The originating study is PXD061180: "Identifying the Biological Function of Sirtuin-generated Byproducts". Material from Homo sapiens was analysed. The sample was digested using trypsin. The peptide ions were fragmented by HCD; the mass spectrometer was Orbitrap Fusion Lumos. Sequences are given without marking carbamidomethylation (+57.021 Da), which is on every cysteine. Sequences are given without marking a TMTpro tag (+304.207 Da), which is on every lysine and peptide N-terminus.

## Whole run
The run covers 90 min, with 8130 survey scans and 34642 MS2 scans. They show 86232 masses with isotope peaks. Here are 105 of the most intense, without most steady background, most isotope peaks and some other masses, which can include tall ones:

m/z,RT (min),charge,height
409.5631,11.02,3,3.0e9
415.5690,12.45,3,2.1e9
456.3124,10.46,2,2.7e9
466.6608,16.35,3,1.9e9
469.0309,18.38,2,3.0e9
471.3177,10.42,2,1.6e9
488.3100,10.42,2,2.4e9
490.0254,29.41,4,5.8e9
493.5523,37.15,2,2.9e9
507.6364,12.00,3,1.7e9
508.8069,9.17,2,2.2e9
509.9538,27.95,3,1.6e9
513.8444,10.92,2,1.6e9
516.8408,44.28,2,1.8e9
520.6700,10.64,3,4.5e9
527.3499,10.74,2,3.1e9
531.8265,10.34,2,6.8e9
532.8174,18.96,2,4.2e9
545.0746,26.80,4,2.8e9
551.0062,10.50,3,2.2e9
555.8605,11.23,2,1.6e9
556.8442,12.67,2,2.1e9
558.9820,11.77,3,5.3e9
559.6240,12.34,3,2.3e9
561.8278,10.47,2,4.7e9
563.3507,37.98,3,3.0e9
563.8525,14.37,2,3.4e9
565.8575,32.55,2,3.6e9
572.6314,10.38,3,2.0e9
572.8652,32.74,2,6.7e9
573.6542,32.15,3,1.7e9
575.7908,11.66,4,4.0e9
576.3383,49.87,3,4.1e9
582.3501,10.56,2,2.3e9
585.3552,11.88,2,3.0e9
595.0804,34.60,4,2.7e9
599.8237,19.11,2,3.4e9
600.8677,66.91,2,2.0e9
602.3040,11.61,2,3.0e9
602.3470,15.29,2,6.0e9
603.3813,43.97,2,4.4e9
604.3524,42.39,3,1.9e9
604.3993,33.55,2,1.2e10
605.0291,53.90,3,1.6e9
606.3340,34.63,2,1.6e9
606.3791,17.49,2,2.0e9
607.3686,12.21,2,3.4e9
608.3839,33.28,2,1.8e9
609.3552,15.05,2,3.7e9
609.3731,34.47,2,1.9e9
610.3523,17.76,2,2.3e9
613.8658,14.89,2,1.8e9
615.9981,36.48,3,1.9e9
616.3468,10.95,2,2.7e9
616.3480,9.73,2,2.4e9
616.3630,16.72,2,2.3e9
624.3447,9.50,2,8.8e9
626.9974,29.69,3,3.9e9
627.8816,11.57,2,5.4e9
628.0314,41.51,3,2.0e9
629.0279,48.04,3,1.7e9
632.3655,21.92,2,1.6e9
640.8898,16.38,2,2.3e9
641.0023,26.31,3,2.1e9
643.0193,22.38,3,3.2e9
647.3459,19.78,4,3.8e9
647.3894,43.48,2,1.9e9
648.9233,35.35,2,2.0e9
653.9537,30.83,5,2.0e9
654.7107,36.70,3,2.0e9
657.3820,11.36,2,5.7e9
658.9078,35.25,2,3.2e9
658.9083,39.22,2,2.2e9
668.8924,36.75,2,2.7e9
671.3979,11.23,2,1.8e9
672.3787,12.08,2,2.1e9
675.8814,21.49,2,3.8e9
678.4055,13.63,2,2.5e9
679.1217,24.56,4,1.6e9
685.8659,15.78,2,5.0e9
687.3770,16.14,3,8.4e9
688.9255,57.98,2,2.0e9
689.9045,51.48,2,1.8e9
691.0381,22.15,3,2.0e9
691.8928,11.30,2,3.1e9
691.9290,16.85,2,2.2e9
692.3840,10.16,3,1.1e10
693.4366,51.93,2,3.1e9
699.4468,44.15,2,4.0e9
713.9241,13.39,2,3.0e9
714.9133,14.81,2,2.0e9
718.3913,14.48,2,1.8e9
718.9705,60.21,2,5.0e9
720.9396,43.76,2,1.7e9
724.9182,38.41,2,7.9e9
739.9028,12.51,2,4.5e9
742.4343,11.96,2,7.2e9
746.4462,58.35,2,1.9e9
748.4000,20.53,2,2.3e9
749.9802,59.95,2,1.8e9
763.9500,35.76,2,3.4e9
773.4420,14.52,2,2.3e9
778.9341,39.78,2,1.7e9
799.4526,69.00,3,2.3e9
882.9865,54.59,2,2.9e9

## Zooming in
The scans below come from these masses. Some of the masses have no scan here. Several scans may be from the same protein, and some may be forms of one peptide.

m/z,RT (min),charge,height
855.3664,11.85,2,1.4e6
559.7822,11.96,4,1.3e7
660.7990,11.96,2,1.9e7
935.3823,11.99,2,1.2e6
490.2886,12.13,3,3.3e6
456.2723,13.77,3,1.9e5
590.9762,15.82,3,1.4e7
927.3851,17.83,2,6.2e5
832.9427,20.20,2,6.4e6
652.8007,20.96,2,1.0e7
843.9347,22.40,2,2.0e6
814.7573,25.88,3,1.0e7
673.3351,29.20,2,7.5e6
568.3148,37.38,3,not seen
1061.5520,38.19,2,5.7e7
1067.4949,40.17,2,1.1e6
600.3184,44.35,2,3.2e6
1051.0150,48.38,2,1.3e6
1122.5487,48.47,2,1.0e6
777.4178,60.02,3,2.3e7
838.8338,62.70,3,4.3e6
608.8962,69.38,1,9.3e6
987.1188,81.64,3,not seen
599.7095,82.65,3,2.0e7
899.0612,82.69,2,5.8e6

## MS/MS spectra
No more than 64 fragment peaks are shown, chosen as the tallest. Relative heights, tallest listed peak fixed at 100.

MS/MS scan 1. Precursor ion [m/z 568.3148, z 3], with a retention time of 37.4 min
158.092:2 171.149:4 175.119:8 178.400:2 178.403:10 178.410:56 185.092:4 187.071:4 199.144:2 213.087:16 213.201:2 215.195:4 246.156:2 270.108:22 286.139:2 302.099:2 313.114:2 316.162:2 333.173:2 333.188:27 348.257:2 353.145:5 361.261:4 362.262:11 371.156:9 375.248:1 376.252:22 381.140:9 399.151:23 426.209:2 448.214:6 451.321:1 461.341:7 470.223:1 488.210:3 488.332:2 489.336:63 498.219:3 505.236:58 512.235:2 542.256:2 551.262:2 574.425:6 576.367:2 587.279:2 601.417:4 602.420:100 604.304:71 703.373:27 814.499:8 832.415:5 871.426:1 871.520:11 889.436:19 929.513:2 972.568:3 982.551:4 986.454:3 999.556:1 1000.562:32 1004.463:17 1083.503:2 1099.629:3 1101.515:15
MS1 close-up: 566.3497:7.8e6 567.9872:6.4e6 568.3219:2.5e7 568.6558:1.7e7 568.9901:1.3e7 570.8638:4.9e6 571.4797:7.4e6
Suggested sequence: AILPDGEVVGDSAR - 99%
Fragment ions: 158.092 -> y1-NH3+ | 171.149 -> int(VV-CO) | 175.119 -> y1+ | 185.092 -> int(PD-CO) | 187.071 -> int(GE) | 199.144 -> int(VV) | 213.087 -> int(PD) | 246.156 -> y2+ | 270.108 -> int(PDG) | 286.139 -> int(GEV) | 302.099 -> int(DGE) | 316.162 -> y3-NH3+ | 333.188 -> y3+ | 348.257 -> a1+ | 376.252 -> b1+ | 399.151 -> int(PDGE) | 448.214 -> y4+ | 461.341 -> a2+ | 488.210 -> y5-NH3+ | 489.336 -> b2+ | 498.219 -> int(PDGEV) | 505.236 -> y5+ | 542.256 -> y11-H2O++ | 551.262 -> y11++ | 574.425 -> a3+ | 587.279 -> y6-NH3+ | 602.420 -> b3+ | 604.304 -> y6+ | 703.373 -> y7+ | 814.499 -> b5+ | 832.415 -> y8+ | 871.426 -> y9-H2O+ | 871.520 -> b6+ | 889.436 -> y9+ | 972.568 -> a7+ | 982.551 -> b7-H2O+ | 986.454 -> y10-H2O+ | 1000.562 -> b7+ | 1004.463 -> y10+ | 1083.503 -> y11-H2O+ | 1099.629 -> b8+ | 1101.515 -> y11+

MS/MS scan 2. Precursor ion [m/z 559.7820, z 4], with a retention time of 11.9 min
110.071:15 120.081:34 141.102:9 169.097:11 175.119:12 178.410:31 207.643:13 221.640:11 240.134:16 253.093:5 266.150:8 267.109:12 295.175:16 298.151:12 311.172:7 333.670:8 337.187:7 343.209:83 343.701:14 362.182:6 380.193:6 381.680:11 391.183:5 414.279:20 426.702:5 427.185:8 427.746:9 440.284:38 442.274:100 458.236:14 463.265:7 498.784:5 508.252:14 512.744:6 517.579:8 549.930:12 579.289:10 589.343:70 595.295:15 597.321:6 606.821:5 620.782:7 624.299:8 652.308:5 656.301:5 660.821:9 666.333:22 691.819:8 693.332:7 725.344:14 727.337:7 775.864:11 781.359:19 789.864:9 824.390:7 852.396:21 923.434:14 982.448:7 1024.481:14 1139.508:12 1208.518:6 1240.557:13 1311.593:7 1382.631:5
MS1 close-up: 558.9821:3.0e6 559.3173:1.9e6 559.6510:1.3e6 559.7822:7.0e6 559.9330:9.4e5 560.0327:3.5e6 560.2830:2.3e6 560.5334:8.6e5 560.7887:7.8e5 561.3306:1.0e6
Suggested sequence: HFPPAAATDTAADAHDPAR - 99%
Fragment ions: 110.071 -> imm(H) | 120.081 -> imm(F) | 141.102 -> int(PA-CO) | 169.097 -> int(PA) | 175.119 -> y1+ | 221.640 -> b1++ | 240.134 -> int(PAA) | 253.093 -> int(HD) | 266.150 -> int(PPA) | 295.175 -> b2++ | 298.151 -> y5++ | 311.172 -> int(PAAA) | 333.670 -> y6++ | 337.187 -> int(PPAA) | 343.209 -> y3+ | 343.701 -> b3++ | 391.183 -> y7++ | 414.279 -> a1+ | 426.702 -> y8++ | 427.746 -> b5++ | 442.274 -> b1+ | 458.236 -> y4+ | 463.265 -> b6++ | 498.784 -> b7++ | 512.744 -> y10++ | 517.579 -> y16+++ | 549.930 -> y17+++ | 589.343 -> b2+ | 595.295 -> y5+ | 606.821 -> b9++ | 620.782 -> y12++ | 656.301 -> y13++ | 666.333 -> y6+ | 691.819 -> y14++ | 727.337 -> y15++ | 775.864 -> y16++ | 781.359 -> y7+ | 824.390 -> y17++ | 852.396 -> y8+ | 923.434 -> y9+ | 1024.481 -> y10+ | 1139.508 -> y11+ | 1240.557 -> y12+ | 1311.593 -> y13+ | 1382.631 -> y14+

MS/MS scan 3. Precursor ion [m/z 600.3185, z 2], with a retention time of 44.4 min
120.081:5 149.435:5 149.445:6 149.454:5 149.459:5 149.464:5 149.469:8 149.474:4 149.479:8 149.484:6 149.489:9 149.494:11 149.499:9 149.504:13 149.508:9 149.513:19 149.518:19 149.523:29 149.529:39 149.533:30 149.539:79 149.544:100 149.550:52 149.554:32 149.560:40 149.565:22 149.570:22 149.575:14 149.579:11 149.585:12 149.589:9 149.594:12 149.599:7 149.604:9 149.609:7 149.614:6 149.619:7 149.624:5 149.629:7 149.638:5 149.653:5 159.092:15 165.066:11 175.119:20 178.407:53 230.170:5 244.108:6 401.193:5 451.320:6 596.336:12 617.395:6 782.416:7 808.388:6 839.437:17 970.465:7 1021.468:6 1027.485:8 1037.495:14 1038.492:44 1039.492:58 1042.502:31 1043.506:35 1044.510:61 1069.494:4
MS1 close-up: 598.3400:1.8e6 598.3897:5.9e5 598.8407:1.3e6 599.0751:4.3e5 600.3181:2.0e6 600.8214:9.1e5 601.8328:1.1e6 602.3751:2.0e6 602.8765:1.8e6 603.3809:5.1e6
Suggested sequence: SGFWGWR - 90%
Fragment ions: 120.081 -> imm(F) | 159.092 -> imm(W) | 175.119 -> y1+ | 401.193 -> y3-NH3+ | 596.336 -> b3+ | 782.416 -> b4+ | 808.388 -> y6+ | 839.437 -> b5+

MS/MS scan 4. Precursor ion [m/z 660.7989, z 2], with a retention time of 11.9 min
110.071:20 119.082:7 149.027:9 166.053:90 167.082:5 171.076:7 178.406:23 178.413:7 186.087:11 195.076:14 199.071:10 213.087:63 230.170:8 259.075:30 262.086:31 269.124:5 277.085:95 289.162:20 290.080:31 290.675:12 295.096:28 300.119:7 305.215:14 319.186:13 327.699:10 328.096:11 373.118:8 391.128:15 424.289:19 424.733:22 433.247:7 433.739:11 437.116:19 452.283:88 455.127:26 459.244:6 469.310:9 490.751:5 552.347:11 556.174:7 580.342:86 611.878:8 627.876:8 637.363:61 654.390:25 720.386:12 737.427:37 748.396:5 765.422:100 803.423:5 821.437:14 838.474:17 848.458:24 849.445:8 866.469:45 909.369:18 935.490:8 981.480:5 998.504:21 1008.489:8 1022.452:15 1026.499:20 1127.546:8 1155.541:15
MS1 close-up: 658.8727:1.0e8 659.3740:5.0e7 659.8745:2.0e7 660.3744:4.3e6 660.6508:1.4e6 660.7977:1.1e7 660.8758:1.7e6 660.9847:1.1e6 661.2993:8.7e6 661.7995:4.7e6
Suggested sequence: FQGQTCEM[Oxidation] - 99%
Fragment ions: 166.053 -> y1+ | 186.087 -> int(QG) | 262.086 -> int(TC) | 277.085 -> y2-H2O+ | 290.080 -> int(CE) | 295.096 -> y2+ | 305.215 -> intact tag | 391.128 -> y3-CH4SO+ | 424.289 -> a1+ | 437.116 -> y3-H2O+ | 452.283 -> b1+ | 455.127 -> y3+ | 552.347 -> a2+ | 556.174 -> y4+ | 580.342 -> b2+ | 637.363 -> b3+ | 737.427 -> a4+ | 748.396 -> b4-NH3+ | 765.422 -> b4+ | 838.474 -> a5+ | 848.458 -> b5-H2O+ | 849.445 -> b5-NH3+ | 866.469 -> b5+ | 998.504 -> a6+ | 1008.489 -> b6-H2O+ | 1026.499 -> b6+ | 1127.546 -> a7+ | 1155.541 -> b7+

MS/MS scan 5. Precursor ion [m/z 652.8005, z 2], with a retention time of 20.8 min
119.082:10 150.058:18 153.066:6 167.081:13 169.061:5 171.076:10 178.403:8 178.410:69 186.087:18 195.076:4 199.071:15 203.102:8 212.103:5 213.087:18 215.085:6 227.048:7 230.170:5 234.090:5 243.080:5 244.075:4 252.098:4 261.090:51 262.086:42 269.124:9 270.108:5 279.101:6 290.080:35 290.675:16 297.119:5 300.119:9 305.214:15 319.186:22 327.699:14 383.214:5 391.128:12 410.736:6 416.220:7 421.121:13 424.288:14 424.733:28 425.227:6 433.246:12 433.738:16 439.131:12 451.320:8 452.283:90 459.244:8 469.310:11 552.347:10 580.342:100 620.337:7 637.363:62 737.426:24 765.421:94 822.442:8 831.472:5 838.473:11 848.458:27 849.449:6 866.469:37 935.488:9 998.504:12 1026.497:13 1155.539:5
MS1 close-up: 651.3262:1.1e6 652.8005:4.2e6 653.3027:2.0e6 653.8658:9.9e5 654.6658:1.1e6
Against scan 4, the neutral mass is about 16.00 Da lighter. The peaks in common include that scan's b1+, b2+, b3+, b4+, b5+, b6+ and b7+. Shifted by that mass: that scan's y1+ to 150.058, y2+ to 279.101, y3+ to 439.131.
Suggested sequence: FQGQTCEM - 99%
Fragment ions: 150.058 -> y1+ | 186.087 -> int(QG) | 234.090 -> int(TC-CO) | 244.075 -> int(TC-H2O) | 261.090 -> y2-H2O+ | 262.086 -> int(TC) | 279.101 -> y2+ | 290.080 -> int(CE) | 305.214 -> intact tag | 391.128 -> int(TCE) | 421.121 -> y3-H2O+ | 424.288 -> a1+ | 439.131 -> y3+ | 452.283 -> b1+ | 552.347 -> a2+ | 580.342 -> b2+ | 620.337 -> b3-NH3+ | 637.363 -> b3+ | 737.426 -> a4+ | 765.421 -> b4+ | 838.473 -> a5+ | 848.458 -> b5-H2O+ | 849.449 -> b5-NH3+ | 866.469 -> b5+ | 998.504 -> a6+ | 1026.497 -> b6+ | 1155.539 -> b7+

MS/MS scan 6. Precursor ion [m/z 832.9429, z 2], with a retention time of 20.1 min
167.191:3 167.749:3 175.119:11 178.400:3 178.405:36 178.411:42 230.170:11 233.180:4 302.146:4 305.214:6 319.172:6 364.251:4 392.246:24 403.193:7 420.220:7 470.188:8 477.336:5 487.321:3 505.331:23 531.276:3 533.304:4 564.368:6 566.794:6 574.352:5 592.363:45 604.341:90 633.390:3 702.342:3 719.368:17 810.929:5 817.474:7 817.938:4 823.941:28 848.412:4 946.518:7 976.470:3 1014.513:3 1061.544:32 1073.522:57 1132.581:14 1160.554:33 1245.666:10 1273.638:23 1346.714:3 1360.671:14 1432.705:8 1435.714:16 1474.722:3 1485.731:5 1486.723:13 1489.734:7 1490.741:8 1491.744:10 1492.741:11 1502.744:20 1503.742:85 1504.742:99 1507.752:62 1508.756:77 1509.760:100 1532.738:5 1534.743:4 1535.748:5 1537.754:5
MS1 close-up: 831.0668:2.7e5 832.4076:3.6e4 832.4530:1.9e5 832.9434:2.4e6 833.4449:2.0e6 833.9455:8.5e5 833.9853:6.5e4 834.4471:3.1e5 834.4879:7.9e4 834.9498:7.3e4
Suggested sequence: SLSPQEDALTGSR - 99%
Fragment ions: 175.119 -> y1+ | 302.146 -> y3-NH3+ | 305.214 -> intact tag | 319.172 -> y3+ | 364.251 -> a1+ | 392.246 -> b1+ | 403.193 -> y4-NH3+ | 420.220 -> y4+ | 470.188 -> int(PQED) | 477.336 -> a2+ | 487.321 -> b2-H2O+ | 505.331 -> b2+ | 533.304 -> y5+ | 564.368 -> a3+ | 574.352 -> b3-H2O+ | 592.363 -> b3+ | 604.341 -> y6+ | 702.342 -> y7-NH3+ | 719.368 -> y7+ | 817.474 -> b5+ | 823.941 -> precursor-H2O++ | 848.412 -> y8+ | 946.518 -> b6+ | 976.470 -> y9+ | 1061.544 -> b7+ | 1073.522 -> y10+ | 1132.581 -> b8+ | 1160.554 -> y11+ | 1245.666 -> b9+ | 1273.638 -> y12+ | 1346.714 -> b10+

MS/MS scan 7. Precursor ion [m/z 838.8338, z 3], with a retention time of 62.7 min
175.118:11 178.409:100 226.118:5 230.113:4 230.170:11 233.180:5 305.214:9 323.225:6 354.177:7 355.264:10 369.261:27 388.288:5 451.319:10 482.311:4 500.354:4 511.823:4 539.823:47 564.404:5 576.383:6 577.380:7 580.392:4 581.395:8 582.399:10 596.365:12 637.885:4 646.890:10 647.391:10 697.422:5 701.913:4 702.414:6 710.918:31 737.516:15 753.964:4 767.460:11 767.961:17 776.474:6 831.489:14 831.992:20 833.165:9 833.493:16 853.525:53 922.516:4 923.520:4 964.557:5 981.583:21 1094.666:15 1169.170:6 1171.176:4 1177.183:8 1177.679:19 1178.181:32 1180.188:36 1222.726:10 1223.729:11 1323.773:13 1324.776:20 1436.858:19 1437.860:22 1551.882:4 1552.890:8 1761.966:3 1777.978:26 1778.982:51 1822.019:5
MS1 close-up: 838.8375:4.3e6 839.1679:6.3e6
Suggested sequence: KPEDITQIQPQQLVLR - 99%
Fragment ions: 175.118 -> y1+ | 226.118 -> int(QP) | 230.113 -> int(TQ) | 305.214 -> intact tag | 354.177 -> int(QPQ) | 369.261 -> b1++ | 482.311 -> b3++ | 500.354 -> y4+ | 539.823 -> b4++ | 596.365 -> b5++ | 637.885 -> b6-H2O++ | 646.890 -> b6++ | 647.391 -> b6++ isotope | 701.913 -> b7-H2O++ | 702.414 -> b7-H2O++ isotope | 710.918 -> b7++ | 737.516 -> b1+ | 767.460 -> b8++ | 767.961 -> b8++ isotope | 831.489 -> b9++ | 831.992 -> b9++ isotope | 833.165 -> precursor-NH3+++ | 833.493 -> precursor-NH3+++ isotope | 853.525 -> y7+ | 964.557 -> y8-NH3+ | 981.583 -> y8+ | 1094.666 -> y9+ | 1222.726 -> y10+ | 1223.729 -> y10+ isotope | 1323.773 -> y11+ | 1324.776 -> y11+ isotope | 1436.858 -> y12+ | 1437.860 -> y12+ isotope | 1551.882 -> y13+ | 1777.978 -> y15+ | 1778.982 -> y15+ isotope

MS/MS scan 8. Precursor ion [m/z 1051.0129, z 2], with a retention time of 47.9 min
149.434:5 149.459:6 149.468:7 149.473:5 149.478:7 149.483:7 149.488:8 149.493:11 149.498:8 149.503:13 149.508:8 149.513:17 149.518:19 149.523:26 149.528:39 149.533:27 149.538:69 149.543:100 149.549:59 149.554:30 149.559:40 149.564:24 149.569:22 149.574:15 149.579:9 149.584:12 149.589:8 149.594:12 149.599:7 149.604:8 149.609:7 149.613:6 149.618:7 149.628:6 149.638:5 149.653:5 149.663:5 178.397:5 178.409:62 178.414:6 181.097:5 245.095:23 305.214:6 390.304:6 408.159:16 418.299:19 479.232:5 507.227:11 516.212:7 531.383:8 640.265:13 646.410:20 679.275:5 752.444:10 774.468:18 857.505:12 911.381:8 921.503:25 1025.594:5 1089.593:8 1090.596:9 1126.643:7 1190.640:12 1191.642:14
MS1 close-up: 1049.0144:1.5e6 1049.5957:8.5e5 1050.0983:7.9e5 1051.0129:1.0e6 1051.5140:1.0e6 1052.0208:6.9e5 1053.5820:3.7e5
Suggested sequence: ILDQM[Oxidation]PATPSSPM[Oxidation]YVD - 90%
Fragment ions: 305.214 -> intact tag | 390.304 -> a1+ | 418.299 -> b1+ | 531.383 -> b2+ | 640.265 -> y5+ | 646.410 -> b3+ | 774.468 -> b4+ | 857.505 -> b5-CH4SO+ | 911.381 -> y8+ | 921.503 -> b5+ | 1025.594 -> b7-CH4SO+ | 1089.593 -> b7+ | 1090.596 -> b7+ isotope | 1126.643 -> b8-CH4SO+ | 1190.640 -> b8+ | 1191.642 -> b8+ isotope

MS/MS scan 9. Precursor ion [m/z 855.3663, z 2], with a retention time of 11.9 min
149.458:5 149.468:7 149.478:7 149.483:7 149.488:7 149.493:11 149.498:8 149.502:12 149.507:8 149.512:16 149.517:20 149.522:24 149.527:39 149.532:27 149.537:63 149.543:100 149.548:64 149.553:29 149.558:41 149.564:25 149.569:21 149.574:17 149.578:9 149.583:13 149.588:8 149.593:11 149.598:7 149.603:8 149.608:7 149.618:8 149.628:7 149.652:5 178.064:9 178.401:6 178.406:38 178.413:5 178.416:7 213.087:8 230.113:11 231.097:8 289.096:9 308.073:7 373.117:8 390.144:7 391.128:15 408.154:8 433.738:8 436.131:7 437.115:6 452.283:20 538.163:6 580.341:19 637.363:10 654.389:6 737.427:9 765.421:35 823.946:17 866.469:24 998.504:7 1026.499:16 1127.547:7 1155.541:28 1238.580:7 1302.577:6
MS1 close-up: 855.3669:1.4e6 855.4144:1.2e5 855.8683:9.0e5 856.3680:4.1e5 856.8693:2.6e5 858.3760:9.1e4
Compared with scan 4, the neutral mass is about 389.13 Da heavier. Recurring here: that scan's b1+, b2+, b3+, b4+, b5+, b6+ and b7+.
Suggested sequence: FQGQTCEM[Oxidation]CQT - 99%
Fragment ions: 230.113 -> y2-H2O+ | 231.097 -> y2-NH3+ | 390.144 -> y3-H2O+ | 391.128 -> y3-NH3+ | 408.154 -> y3+ | 436.131 -> int(M[Oxidation]CQ) | 437.115 -> int(CEM[Oxidation]) | 452.283 -> b1+ | 538.163 -> y4-NH3+ | 580.341 -> b2+ | 637.363 -> b3+ | 737.427 -> a4+ | 765.421 -> b4+ | 866.469 -> b5+ | 998.504 -> a6+ | 1026.499 -> b6+ | 1127.547 -> a7+ | 1155.541 -> b7+ | 1238.580 -> b8-CH4SO+ | 1302.577 -> b8+

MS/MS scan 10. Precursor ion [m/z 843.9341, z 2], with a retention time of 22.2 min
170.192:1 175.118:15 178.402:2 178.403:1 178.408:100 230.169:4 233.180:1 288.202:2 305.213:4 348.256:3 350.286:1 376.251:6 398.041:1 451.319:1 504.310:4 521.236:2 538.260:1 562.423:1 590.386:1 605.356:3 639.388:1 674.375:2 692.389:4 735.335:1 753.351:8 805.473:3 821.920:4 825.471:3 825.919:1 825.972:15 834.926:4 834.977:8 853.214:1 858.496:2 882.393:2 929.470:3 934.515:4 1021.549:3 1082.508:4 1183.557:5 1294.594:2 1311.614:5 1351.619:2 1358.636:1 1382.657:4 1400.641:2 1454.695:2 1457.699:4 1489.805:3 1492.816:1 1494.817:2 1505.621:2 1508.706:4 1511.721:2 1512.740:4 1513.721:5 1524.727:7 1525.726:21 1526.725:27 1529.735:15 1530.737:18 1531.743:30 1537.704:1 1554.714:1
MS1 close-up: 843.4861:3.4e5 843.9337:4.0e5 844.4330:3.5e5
Suggested sequence: AQTSLESQFTDR - 99%
Fragment ions: 175.118 -> y1+ | 305.213 -> intact tag | 348.256 -> a1+ | 376.251 -> b1+ | 504.310 -> b2+ | 521.236 -> y4-NH3+ | 538.260 -> y4+ | 605.356 -> b3+ | 674.375 -> b4-H2O+ | 692.389 -> b4+ | 735.335 -> y6-H2O+ | 753.351 -> y6+ | 805.473 -> b5+ | 834.926 -> precursor-H2O++ | 882.393 -> y7+ | 934.515 -> b6+ | 1021.549 -> b7+ | 1082.508 -> y9+ | 1183.557 -> y10+ | 1294.594 -> y11-NH3+ | 1311.614 -> y11+ | 1512.740 -> b11+

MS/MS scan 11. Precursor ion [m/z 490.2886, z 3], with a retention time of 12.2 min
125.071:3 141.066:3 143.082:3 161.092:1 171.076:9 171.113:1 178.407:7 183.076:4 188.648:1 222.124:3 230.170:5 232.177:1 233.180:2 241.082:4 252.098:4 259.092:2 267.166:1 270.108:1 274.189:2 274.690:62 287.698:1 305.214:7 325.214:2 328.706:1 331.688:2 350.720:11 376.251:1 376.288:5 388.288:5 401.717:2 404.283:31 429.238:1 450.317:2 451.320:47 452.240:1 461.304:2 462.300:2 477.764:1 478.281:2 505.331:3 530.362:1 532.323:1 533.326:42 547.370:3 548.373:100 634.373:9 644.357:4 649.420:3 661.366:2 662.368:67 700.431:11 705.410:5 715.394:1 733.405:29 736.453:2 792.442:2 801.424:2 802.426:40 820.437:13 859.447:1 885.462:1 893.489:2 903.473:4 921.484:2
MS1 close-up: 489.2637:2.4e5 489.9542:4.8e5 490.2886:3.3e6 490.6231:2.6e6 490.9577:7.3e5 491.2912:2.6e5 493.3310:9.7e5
Suggested sequence: VEEASTPK - 99%
Fragment ions: 241.082 -> int(EE-H2O) | 259.092 -> int(EE) | 274.690 -> y2++ | 305.214 -> intact tag | 325.214 -> y3++ | 376.288 -> a1+ | 404.283 -> b1+ | 451.320 -> y1+ | 505.331 -> a2+ | 530.362 -> y2-H2O+ | 533.326 -> b2+ | 548.373 -> y2+ | 634.373 -> a3+ | 644.357 -> b3-H2O+ | 649.420 -> y3+ | 662.368 -> b3+ | 705.410 -> a4+ | 715.394 -> b4-H2O+ | 733.405 -> b4+ | 736.453 -> y4+ | 792.442 -> a5+ | 802.426 -> b5-H2O+ | 820.437 -> b5+ | 893.489 -> a6+ | 903.473 -> b6-H2O+ | 921.484 -> b6+

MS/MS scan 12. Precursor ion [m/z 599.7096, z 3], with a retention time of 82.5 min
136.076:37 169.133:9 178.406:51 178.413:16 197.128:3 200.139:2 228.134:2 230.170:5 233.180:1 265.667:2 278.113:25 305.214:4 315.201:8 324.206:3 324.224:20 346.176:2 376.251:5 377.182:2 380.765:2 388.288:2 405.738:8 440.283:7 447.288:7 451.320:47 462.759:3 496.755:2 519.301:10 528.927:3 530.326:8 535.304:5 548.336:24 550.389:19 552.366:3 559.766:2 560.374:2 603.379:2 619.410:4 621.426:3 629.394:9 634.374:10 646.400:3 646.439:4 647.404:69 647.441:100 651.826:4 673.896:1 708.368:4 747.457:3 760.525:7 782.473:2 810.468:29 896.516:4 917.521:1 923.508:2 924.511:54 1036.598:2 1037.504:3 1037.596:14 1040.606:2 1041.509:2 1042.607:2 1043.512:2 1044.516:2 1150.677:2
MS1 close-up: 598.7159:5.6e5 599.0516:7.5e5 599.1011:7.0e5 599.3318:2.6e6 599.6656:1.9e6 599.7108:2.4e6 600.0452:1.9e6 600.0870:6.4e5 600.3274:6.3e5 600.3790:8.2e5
Suggested sequence: AATVYNLLPVK - 99%
Fragment ions: 136.076 -> imm(Y) | 169.133 -> int(PV-CO) | 197.128 -> int(PV) | 200.139 -> int(NL-CO) | 228.134 -> int(NL) | 278.113 -> int(YN) | 305.214 -> intact tag | 324.224 -> y3++ | 376.251 -> b1+ | 377.182 -> int(VYN) | 380.765 -> y4++ | 447.288 -> b2+ | 451.320 -> y1+ | 530.326 -> b3-H2O+ | 548.336 -> b3+ | 550.389 -> y2+ | 619.410 -> a4+ | 629.394 -> b4-H2O+ | 647.404 -> b4+ | 647.441 -> y3+ | 760.525 -> y4+ | 782.473 -> a5+ | 810.468 -> b5+ | 896.516 -> a6+ | 924.511 -> b6+ | 1037.596 -> b7+ | 1150.677 -> b8+

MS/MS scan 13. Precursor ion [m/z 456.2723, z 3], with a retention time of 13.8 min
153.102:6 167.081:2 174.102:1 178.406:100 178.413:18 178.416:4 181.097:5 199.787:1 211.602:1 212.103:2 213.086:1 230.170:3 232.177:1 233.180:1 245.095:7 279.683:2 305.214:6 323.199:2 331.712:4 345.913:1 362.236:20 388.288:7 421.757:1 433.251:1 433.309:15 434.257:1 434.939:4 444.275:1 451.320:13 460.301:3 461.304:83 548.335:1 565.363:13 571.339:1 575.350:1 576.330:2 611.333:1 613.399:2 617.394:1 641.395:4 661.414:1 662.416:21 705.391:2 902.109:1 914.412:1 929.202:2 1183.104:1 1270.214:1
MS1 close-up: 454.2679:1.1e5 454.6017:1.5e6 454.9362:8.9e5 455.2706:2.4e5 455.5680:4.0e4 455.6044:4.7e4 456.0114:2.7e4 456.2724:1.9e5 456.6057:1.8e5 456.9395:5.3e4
Suggested sequence: GVPM[Oxidation]PNK - 98%
Fragment ions: 212.103 -> int(PN) | 245.095 -> int(PM[Oxidation]) | 305.214 -> intact tag | 323.199 -> y3-NH3++ | 331.712 -> y3++ | 362.236 -> b1+ | 433.309 -> a2+ | 434.939 -> precursor-CH4SO+++ | 451.320 -> y1+ | 461.304 -> b2+ | 548.335 -> y2-NH3+ | 565.363 -> y2+ | 641.395 -> b4-CH4SO+ | 662.416 -> y3+ | 705.391 -> b4+

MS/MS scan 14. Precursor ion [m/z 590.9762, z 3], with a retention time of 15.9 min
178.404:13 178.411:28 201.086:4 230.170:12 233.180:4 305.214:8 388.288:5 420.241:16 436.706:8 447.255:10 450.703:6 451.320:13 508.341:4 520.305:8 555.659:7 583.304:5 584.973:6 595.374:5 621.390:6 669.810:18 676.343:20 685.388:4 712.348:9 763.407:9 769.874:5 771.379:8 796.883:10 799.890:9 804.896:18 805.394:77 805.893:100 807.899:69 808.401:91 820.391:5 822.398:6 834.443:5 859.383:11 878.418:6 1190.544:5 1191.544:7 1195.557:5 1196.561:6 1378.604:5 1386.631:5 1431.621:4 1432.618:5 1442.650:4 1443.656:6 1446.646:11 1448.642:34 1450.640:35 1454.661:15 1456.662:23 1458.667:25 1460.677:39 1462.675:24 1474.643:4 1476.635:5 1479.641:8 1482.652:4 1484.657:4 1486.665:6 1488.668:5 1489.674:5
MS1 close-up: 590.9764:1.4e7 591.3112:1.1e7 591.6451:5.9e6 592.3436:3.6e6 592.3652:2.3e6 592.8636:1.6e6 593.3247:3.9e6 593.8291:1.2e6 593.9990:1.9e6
Suggested sequence: none found

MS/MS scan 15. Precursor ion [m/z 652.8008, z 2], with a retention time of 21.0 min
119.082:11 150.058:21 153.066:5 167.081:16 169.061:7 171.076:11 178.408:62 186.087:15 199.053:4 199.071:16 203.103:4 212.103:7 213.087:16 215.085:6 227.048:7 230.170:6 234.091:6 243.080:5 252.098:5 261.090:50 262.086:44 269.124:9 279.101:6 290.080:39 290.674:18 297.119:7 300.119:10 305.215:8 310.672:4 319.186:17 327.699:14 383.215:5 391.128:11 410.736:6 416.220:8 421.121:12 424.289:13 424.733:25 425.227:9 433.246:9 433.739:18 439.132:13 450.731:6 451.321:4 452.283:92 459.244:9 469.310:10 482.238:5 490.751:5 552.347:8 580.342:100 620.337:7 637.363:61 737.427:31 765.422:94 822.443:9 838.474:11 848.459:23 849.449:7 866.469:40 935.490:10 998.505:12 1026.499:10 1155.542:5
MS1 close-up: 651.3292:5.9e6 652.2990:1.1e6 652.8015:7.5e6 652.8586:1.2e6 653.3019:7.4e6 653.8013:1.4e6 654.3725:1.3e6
The same precursor as scan 5 and at about the same time. Shared peaks include scan 5's b3+, b4+, b5+, b6+, b7+, y1+, y2+ and y3+.
Suggested sequence: FQGQTCEM - 99%
Fragment ions: 150.058 -> y1+ | 186.087 -> int(QG) | 234.091 -> int(TC-CO) | 261.090 -> y2-H2O+ | 262.086 -> int(TC) | 279.101 -> y2+ | 290.080 -> int(CE) | 305.215 -> intact tag | 391.128 -> int(TCE) | 421.121 -> y3-H2O+ | 424.289 -> a1+ | 439.132 -> y3+ | 452.283 -> b1+ | 552.347 -> a2+ | 580.342 -> b2+ | 620.337 -> b3-NH3+ | 637.363 -> b3+ | 737.427 -> a4+ | 765.422 -> b4+ | 838.474 -> a5+ | 848.459 -> b5-H2O+ | 849.449 -> b5-NH3+ | 866.469 -> b5+ | 998.505 -> a6+ | 1026.499 -> b6+ | 1155.542 -> b7+

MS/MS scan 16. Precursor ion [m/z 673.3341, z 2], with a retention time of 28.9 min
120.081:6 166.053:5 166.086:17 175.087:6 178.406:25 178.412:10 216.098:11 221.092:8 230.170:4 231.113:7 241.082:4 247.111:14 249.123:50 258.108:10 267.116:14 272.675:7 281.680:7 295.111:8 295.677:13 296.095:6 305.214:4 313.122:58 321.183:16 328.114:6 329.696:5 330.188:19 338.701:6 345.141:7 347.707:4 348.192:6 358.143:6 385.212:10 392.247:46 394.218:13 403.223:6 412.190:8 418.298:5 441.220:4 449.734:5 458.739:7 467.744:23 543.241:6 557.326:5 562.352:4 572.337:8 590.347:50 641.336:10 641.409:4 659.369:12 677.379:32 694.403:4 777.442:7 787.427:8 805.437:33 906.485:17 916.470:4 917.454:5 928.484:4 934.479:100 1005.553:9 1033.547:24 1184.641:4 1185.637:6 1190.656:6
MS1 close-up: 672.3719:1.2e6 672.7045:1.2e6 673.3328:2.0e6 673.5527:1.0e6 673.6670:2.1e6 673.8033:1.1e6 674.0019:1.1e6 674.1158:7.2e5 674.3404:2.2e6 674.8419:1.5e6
Suggested sequence: SPTSQEVM[Oxidation]F - 99%
Fragment ions: 120.081 -> imm(F) | 166.086 -> y1+ | 216.098 -> int(SQ) | 247.111 -> int(VM[Oxidation]) | 249.123 -> y2-CH4SO+ | 258.108 -> int(QE) | 295.111 -> y2-H2O+ | 305.214 -> intact tag | 313.122 -> y2+ | 345.141 -> int(SQE) | 348.192 -> y3-CH4SO+ | 392.247 -> b1+ | 412.190 -> y3+ | 543.241 -> int(PTSQE) | 562.352 -> a3+ | 572.337 -> b3-H2O+ | 590.347 -> b3+ | 641.336 -> precursor-CH4SO++ | 659.369 -> b4-H2O+ | 677.379 -> b4+ | 777.442 -> a5+ | 787.427 -> b5-H2O+ | 805.437 -> b5+ | 906.485 -> a6+ | 916.470 -> b6-H2O+ | 917.454 -> b6-NH3+ | 934.479 -> b6+ | 1005.553 -> a7+ | 1033.547 -> b7+

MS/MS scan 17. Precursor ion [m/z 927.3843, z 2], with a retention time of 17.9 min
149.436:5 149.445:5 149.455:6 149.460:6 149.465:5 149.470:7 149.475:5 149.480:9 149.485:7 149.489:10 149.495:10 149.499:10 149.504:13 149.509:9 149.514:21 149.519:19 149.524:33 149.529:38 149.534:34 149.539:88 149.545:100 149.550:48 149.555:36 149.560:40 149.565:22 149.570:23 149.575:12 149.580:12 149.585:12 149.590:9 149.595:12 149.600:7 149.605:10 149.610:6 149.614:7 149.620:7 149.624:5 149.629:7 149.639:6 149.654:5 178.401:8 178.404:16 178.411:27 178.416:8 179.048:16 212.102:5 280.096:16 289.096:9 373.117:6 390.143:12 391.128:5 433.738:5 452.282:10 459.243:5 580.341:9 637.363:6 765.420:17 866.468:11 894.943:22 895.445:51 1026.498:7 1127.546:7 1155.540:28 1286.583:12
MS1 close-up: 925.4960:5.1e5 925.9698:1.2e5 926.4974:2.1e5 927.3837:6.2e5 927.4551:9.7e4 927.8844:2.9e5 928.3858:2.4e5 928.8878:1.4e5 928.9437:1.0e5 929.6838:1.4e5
Compared with scan 15, the neutral mass is about 549.17 Da heavier. The peaks in common include that scan's b1+, b2+, b3+, b4+, b5+, b6+ and b7+.
Suggested sequence: FQGQTCEMCQTC - 90%
Fragment ions: 179.048 -> y1+ | 280.096 -> y2+ | 390.143 -> y3-H2O+ | 391.128 -> y3-NH3+ | 452.282 -> b1+ | 580.341 -> b2+ | 637.363 -> b3+ | 765.420 -> b4+ | 866.468 -> b5+ | 1026.498 -> b6+ | 1127.546 -> a7+ | 1155.540 -> b7+ | 1286.583 -> b8+

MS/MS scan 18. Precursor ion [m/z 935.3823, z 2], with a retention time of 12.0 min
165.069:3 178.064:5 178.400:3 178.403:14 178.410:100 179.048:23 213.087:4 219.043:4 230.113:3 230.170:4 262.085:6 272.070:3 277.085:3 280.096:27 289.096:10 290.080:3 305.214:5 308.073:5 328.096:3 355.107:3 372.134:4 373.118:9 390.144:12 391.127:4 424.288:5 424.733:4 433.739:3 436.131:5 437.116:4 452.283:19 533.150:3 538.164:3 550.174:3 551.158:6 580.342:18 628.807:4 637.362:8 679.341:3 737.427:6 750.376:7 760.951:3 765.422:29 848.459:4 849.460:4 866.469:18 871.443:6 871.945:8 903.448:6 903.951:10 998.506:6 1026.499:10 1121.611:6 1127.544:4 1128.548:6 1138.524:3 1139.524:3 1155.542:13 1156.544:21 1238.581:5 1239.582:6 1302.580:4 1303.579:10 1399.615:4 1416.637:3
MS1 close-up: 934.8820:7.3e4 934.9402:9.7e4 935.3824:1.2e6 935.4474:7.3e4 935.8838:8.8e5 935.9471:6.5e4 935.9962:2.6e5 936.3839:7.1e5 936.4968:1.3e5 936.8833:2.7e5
Against scan 17, the neutral mass is about 16.00 Da heavier. Shared peaks include that scan's b2+, b3+, b4+, b5+, b6+, b7+, y1+ and y2+. Shifted by that mass: scan 17's b8+ to 1302.580.
Suggested sequence: FQGQTCEM[Oxidation]CQTC - 99%
Fragment ions: 179.048 -> y1+ | 262.085 -> y2-H2O+ | 280.096 -> y2+ | 305.214 -> intact tag | 390.144 -> y3-H2O+ | 391.127 -> y3-NH3+ | 424.288 -> a1+ | 436.131 -> int(M[Oxidation]CQ) | 437.116 -> int(CEM[Oxidation]) | 452.283 -> b1+ | 538.164 -> int(TCEM[Oxidation]) | 550.174 -> y4-H2O+ | 551.158 -> y4-NH3+ | 580.342 -> b2+ | 637.362 -> b3+ | 737.427 -> a4+ | 765.422 -> b4+ | 848.459 -> b5-H2O+ | 849.460 -> b5-H2O+ isotope | 866.469 -> b5+ | 998.506 -> a6+ | 1026.499 -> b6+ | 1127.544 -> a7+ | 1138.524 -> b7-NH3+ | 1139.524 -> b7-NH3+ isotope | 1155.542 -> b7+ | 1238.581 -> b8-CH4SO+ | 1239.582 -> b8-CH4SO+ isotope | 1302.580 -> b8+

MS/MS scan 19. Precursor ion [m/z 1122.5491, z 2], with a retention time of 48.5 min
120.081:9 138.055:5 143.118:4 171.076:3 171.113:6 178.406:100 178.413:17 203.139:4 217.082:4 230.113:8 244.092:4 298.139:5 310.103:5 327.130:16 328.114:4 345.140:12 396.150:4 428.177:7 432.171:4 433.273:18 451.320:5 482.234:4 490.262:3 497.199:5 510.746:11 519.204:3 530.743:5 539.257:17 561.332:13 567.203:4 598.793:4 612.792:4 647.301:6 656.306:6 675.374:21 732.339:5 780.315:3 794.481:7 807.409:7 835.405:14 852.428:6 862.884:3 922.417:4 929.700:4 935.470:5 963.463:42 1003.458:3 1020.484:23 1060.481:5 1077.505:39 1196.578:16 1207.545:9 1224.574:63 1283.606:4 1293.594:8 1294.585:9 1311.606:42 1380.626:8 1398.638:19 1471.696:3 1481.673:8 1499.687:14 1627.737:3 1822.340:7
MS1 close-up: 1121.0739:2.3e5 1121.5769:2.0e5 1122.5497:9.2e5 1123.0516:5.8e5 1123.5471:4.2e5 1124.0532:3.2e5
Suggested sequence: QQNCQGGFSSTQDTVVAL - 99%
Fragment ions: 120.081 -> imm(F) | 143.118 -> int(VA-CO) | 171.113 -> int(VA) | 203.139 -> y2+ | 217.082 -> int(DT) | 230.113 -> int(TQ) | 244.092 -> int(QD) | 327.130 -> int(TQD-H2O) | 345.140 -> int(TQD) | 432.171 -> int(STQD) | 433.273 -> b1+ | 561.332 -> b2+ | 675.374 -> b3+ | 807.409 -> a4+ | 835.405 -> b4+ | 935.470 -> a5+ | 963.463 -> b5+ | 1003.458 -> b6-NH3+ | 1020.484 -> b6+ | 1060.481 -> b7-NH3+ | 1077.505 -> b7+ | 1196.578 -> a8+ | 1207.545 -> b8-NH3+ | 1224.574 -> b8+ | 1283.606 -> a9+ | 1293.594 -> b9-H2O+ | 1294.585 -> b9-NH3+ | 1311.606 -> b9+ | 1380.626 -> b10-H2O+ | 1398.638 -> b10+ | 1471.696 -> a11+ | 1481.673 -> b11-H2O+ | 1499.687 -> b11+ | 1627.737 -> b12+

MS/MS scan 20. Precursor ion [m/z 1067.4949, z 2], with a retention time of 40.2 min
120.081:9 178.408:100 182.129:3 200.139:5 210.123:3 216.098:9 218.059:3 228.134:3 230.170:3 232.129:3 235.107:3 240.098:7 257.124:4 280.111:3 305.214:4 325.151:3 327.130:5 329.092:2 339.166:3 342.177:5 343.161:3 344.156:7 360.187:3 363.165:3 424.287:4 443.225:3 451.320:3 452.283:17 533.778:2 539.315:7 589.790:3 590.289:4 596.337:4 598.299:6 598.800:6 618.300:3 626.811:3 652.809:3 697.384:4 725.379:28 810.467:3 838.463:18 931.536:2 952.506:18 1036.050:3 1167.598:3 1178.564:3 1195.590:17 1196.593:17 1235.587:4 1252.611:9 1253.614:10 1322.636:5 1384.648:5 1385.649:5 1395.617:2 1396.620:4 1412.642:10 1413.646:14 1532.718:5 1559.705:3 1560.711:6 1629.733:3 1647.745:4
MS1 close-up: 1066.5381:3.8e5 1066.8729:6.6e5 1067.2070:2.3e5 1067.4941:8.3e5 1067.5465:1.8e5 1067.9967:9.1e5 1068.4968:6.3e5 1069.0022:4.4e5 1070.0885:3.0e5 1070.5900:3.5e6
Suggested sequence: FSGELNNEGCFSQQVN - 99%
Fragment ions: 120.081 -> imm(F) | 232.129 -> y2+ | 305.214 -> intact tag | 342.177 -> y3-H2O+ | 343.161 -> y3-NH3+ | 344.156 -> int(SQQ) | 360.187 -> y3+ | 363.165 -> int(FSQ) | 424.287 -> a1+ | 443.225 -> int(SQQV) | 452.283 -> b1+ | 539.315 -> b2+ | 596.337 -> b3+ | 697.384 -> a4+ | 725.379 -> b4+ | 810.467 -> a5+ | 838.463 -> b5+ | 952.506 -> b6+ | 1167.598 -> a8+ | 1178.564 -> b8-NH3+ | 1195.590 -> b8+ | 1196.593 -> b8+ isotope | 1235.587 -> b9-NH3+ | 1252.611 -> b9+ | 1253.614 -> b9+ isotope | 1384.648 -> a10+ | 1385.649 -> a10+ isotope | 1395.617 -> b10-NH3+ | 1396.620 -> b10-NH3+ isotope | 1412.642 -> b10+ | 1413.646 -> b10+ isotope | 1559.705 -> b11+

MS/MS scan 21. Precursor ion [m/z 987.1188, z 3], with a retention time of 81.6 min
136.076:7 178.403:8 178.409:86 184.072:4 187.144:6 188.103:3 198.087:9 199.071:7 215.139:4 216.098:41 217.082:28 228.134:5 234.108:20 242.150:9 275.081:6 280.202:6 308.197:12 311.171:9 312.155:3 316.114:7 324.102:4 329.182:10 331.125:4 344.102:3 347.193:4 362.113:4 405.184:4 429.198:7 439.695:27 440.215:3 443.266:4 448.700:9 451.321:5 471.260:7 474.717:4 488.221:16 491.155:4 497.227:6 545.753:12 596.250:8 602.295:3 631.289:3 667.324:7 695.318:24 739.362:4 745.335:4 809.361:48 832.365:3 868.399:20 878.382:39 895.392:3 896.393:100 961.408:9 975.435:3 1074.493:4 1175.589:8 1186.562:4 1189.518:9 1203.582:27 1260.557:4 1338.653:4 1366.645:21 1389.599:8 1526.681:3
Suggested sequence: none found

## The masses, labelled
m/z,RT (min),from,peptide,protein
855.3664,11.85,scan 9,FQGQTCEM[Oxidation]CQT,ITGB1
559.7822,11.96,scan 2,HFPPAAATDTAADAHDPAR,"A2M of Bos taurus, a contaminant"
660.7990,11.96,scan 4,FQGQTCEM[Oxidation],ITGB1
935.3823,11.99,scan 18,FQGQTCEM[Oxidation]CQTC,ITGB1
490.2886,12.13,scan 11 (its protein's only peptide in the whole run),VEEASTPK,ATN1 (rests on one peptide)
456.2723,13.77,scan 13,GVPM[Oxidation]PNK,"A2M of Bos taurus, a contaminant"
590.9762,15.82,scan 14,unknown,-
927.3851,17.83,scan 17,FQGQTCEMCQTC,ITGB1
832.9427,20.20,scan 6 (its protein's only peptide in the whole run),SLSPQEDALTGSR,MOCOS (rests on one peptide)
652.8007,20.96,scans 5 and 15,FQGQTCEM,ITGB1
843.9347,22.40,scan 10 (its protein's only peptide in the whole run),AQTSLESQFTDR,CCDC59 (rests on one peptide)
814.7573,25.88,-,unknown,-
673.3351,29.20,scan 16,SPTSQEVM[Oxidation]F,"A2M of Bos taurus, a contaminant"
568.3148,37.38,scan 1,AILPDGEVVGDSAR,"A2M of Bos taurus, a contaminant"
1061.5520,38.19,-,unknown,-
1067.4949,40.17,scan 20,FSGELNNEGCFSQQVN,"A2M of Bos taurus, a contaminant"
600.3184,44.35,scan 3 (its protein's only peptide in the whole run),SGFWGWR,ANKRD13A (rests on one peptide)
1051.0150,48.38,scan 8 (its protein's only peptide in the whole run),ILDQM[Oxidation]PATPSSPM[Oxidation]YVD,MAP2K4 (rests on one peptide)
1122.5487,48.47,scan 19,QQNCQGGFSSTQDTVVAL,"A2M of Bos taurus, a contaminant"
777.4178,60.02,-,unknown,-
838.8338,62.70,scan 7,KPEDITQIQPQQLVLR,ITGB1
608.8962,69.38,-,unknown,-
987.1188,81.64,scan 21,unknown,-
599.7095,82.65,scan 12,AATVYNLLPVK,"A2M of Bos taurus, a contaminant"
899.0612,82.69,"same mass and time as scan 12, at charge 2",AATVYNLLPVK,"A2M of Bos taurus, a contaminant"

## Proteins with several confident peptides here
- Scans 1, 2, 12, 13, 16, 19 and 20: 7 peptides of Alpha-2-macroglobulin (A2M, Q7SIH1, Bos taurus), a common contaminant. These scans cover residues 94-102, 290-305, 376-382, 544-557, 615-625, 941-959 and 1278-1295 of its 1510 residues.
- Scans 4, 5, 7, 9, 15, 17 and 18: 4 peptides of Integrin beta-1 (ITGB1, P05556). These scans cover residues 107-122 and 625-636 of its 798 residues.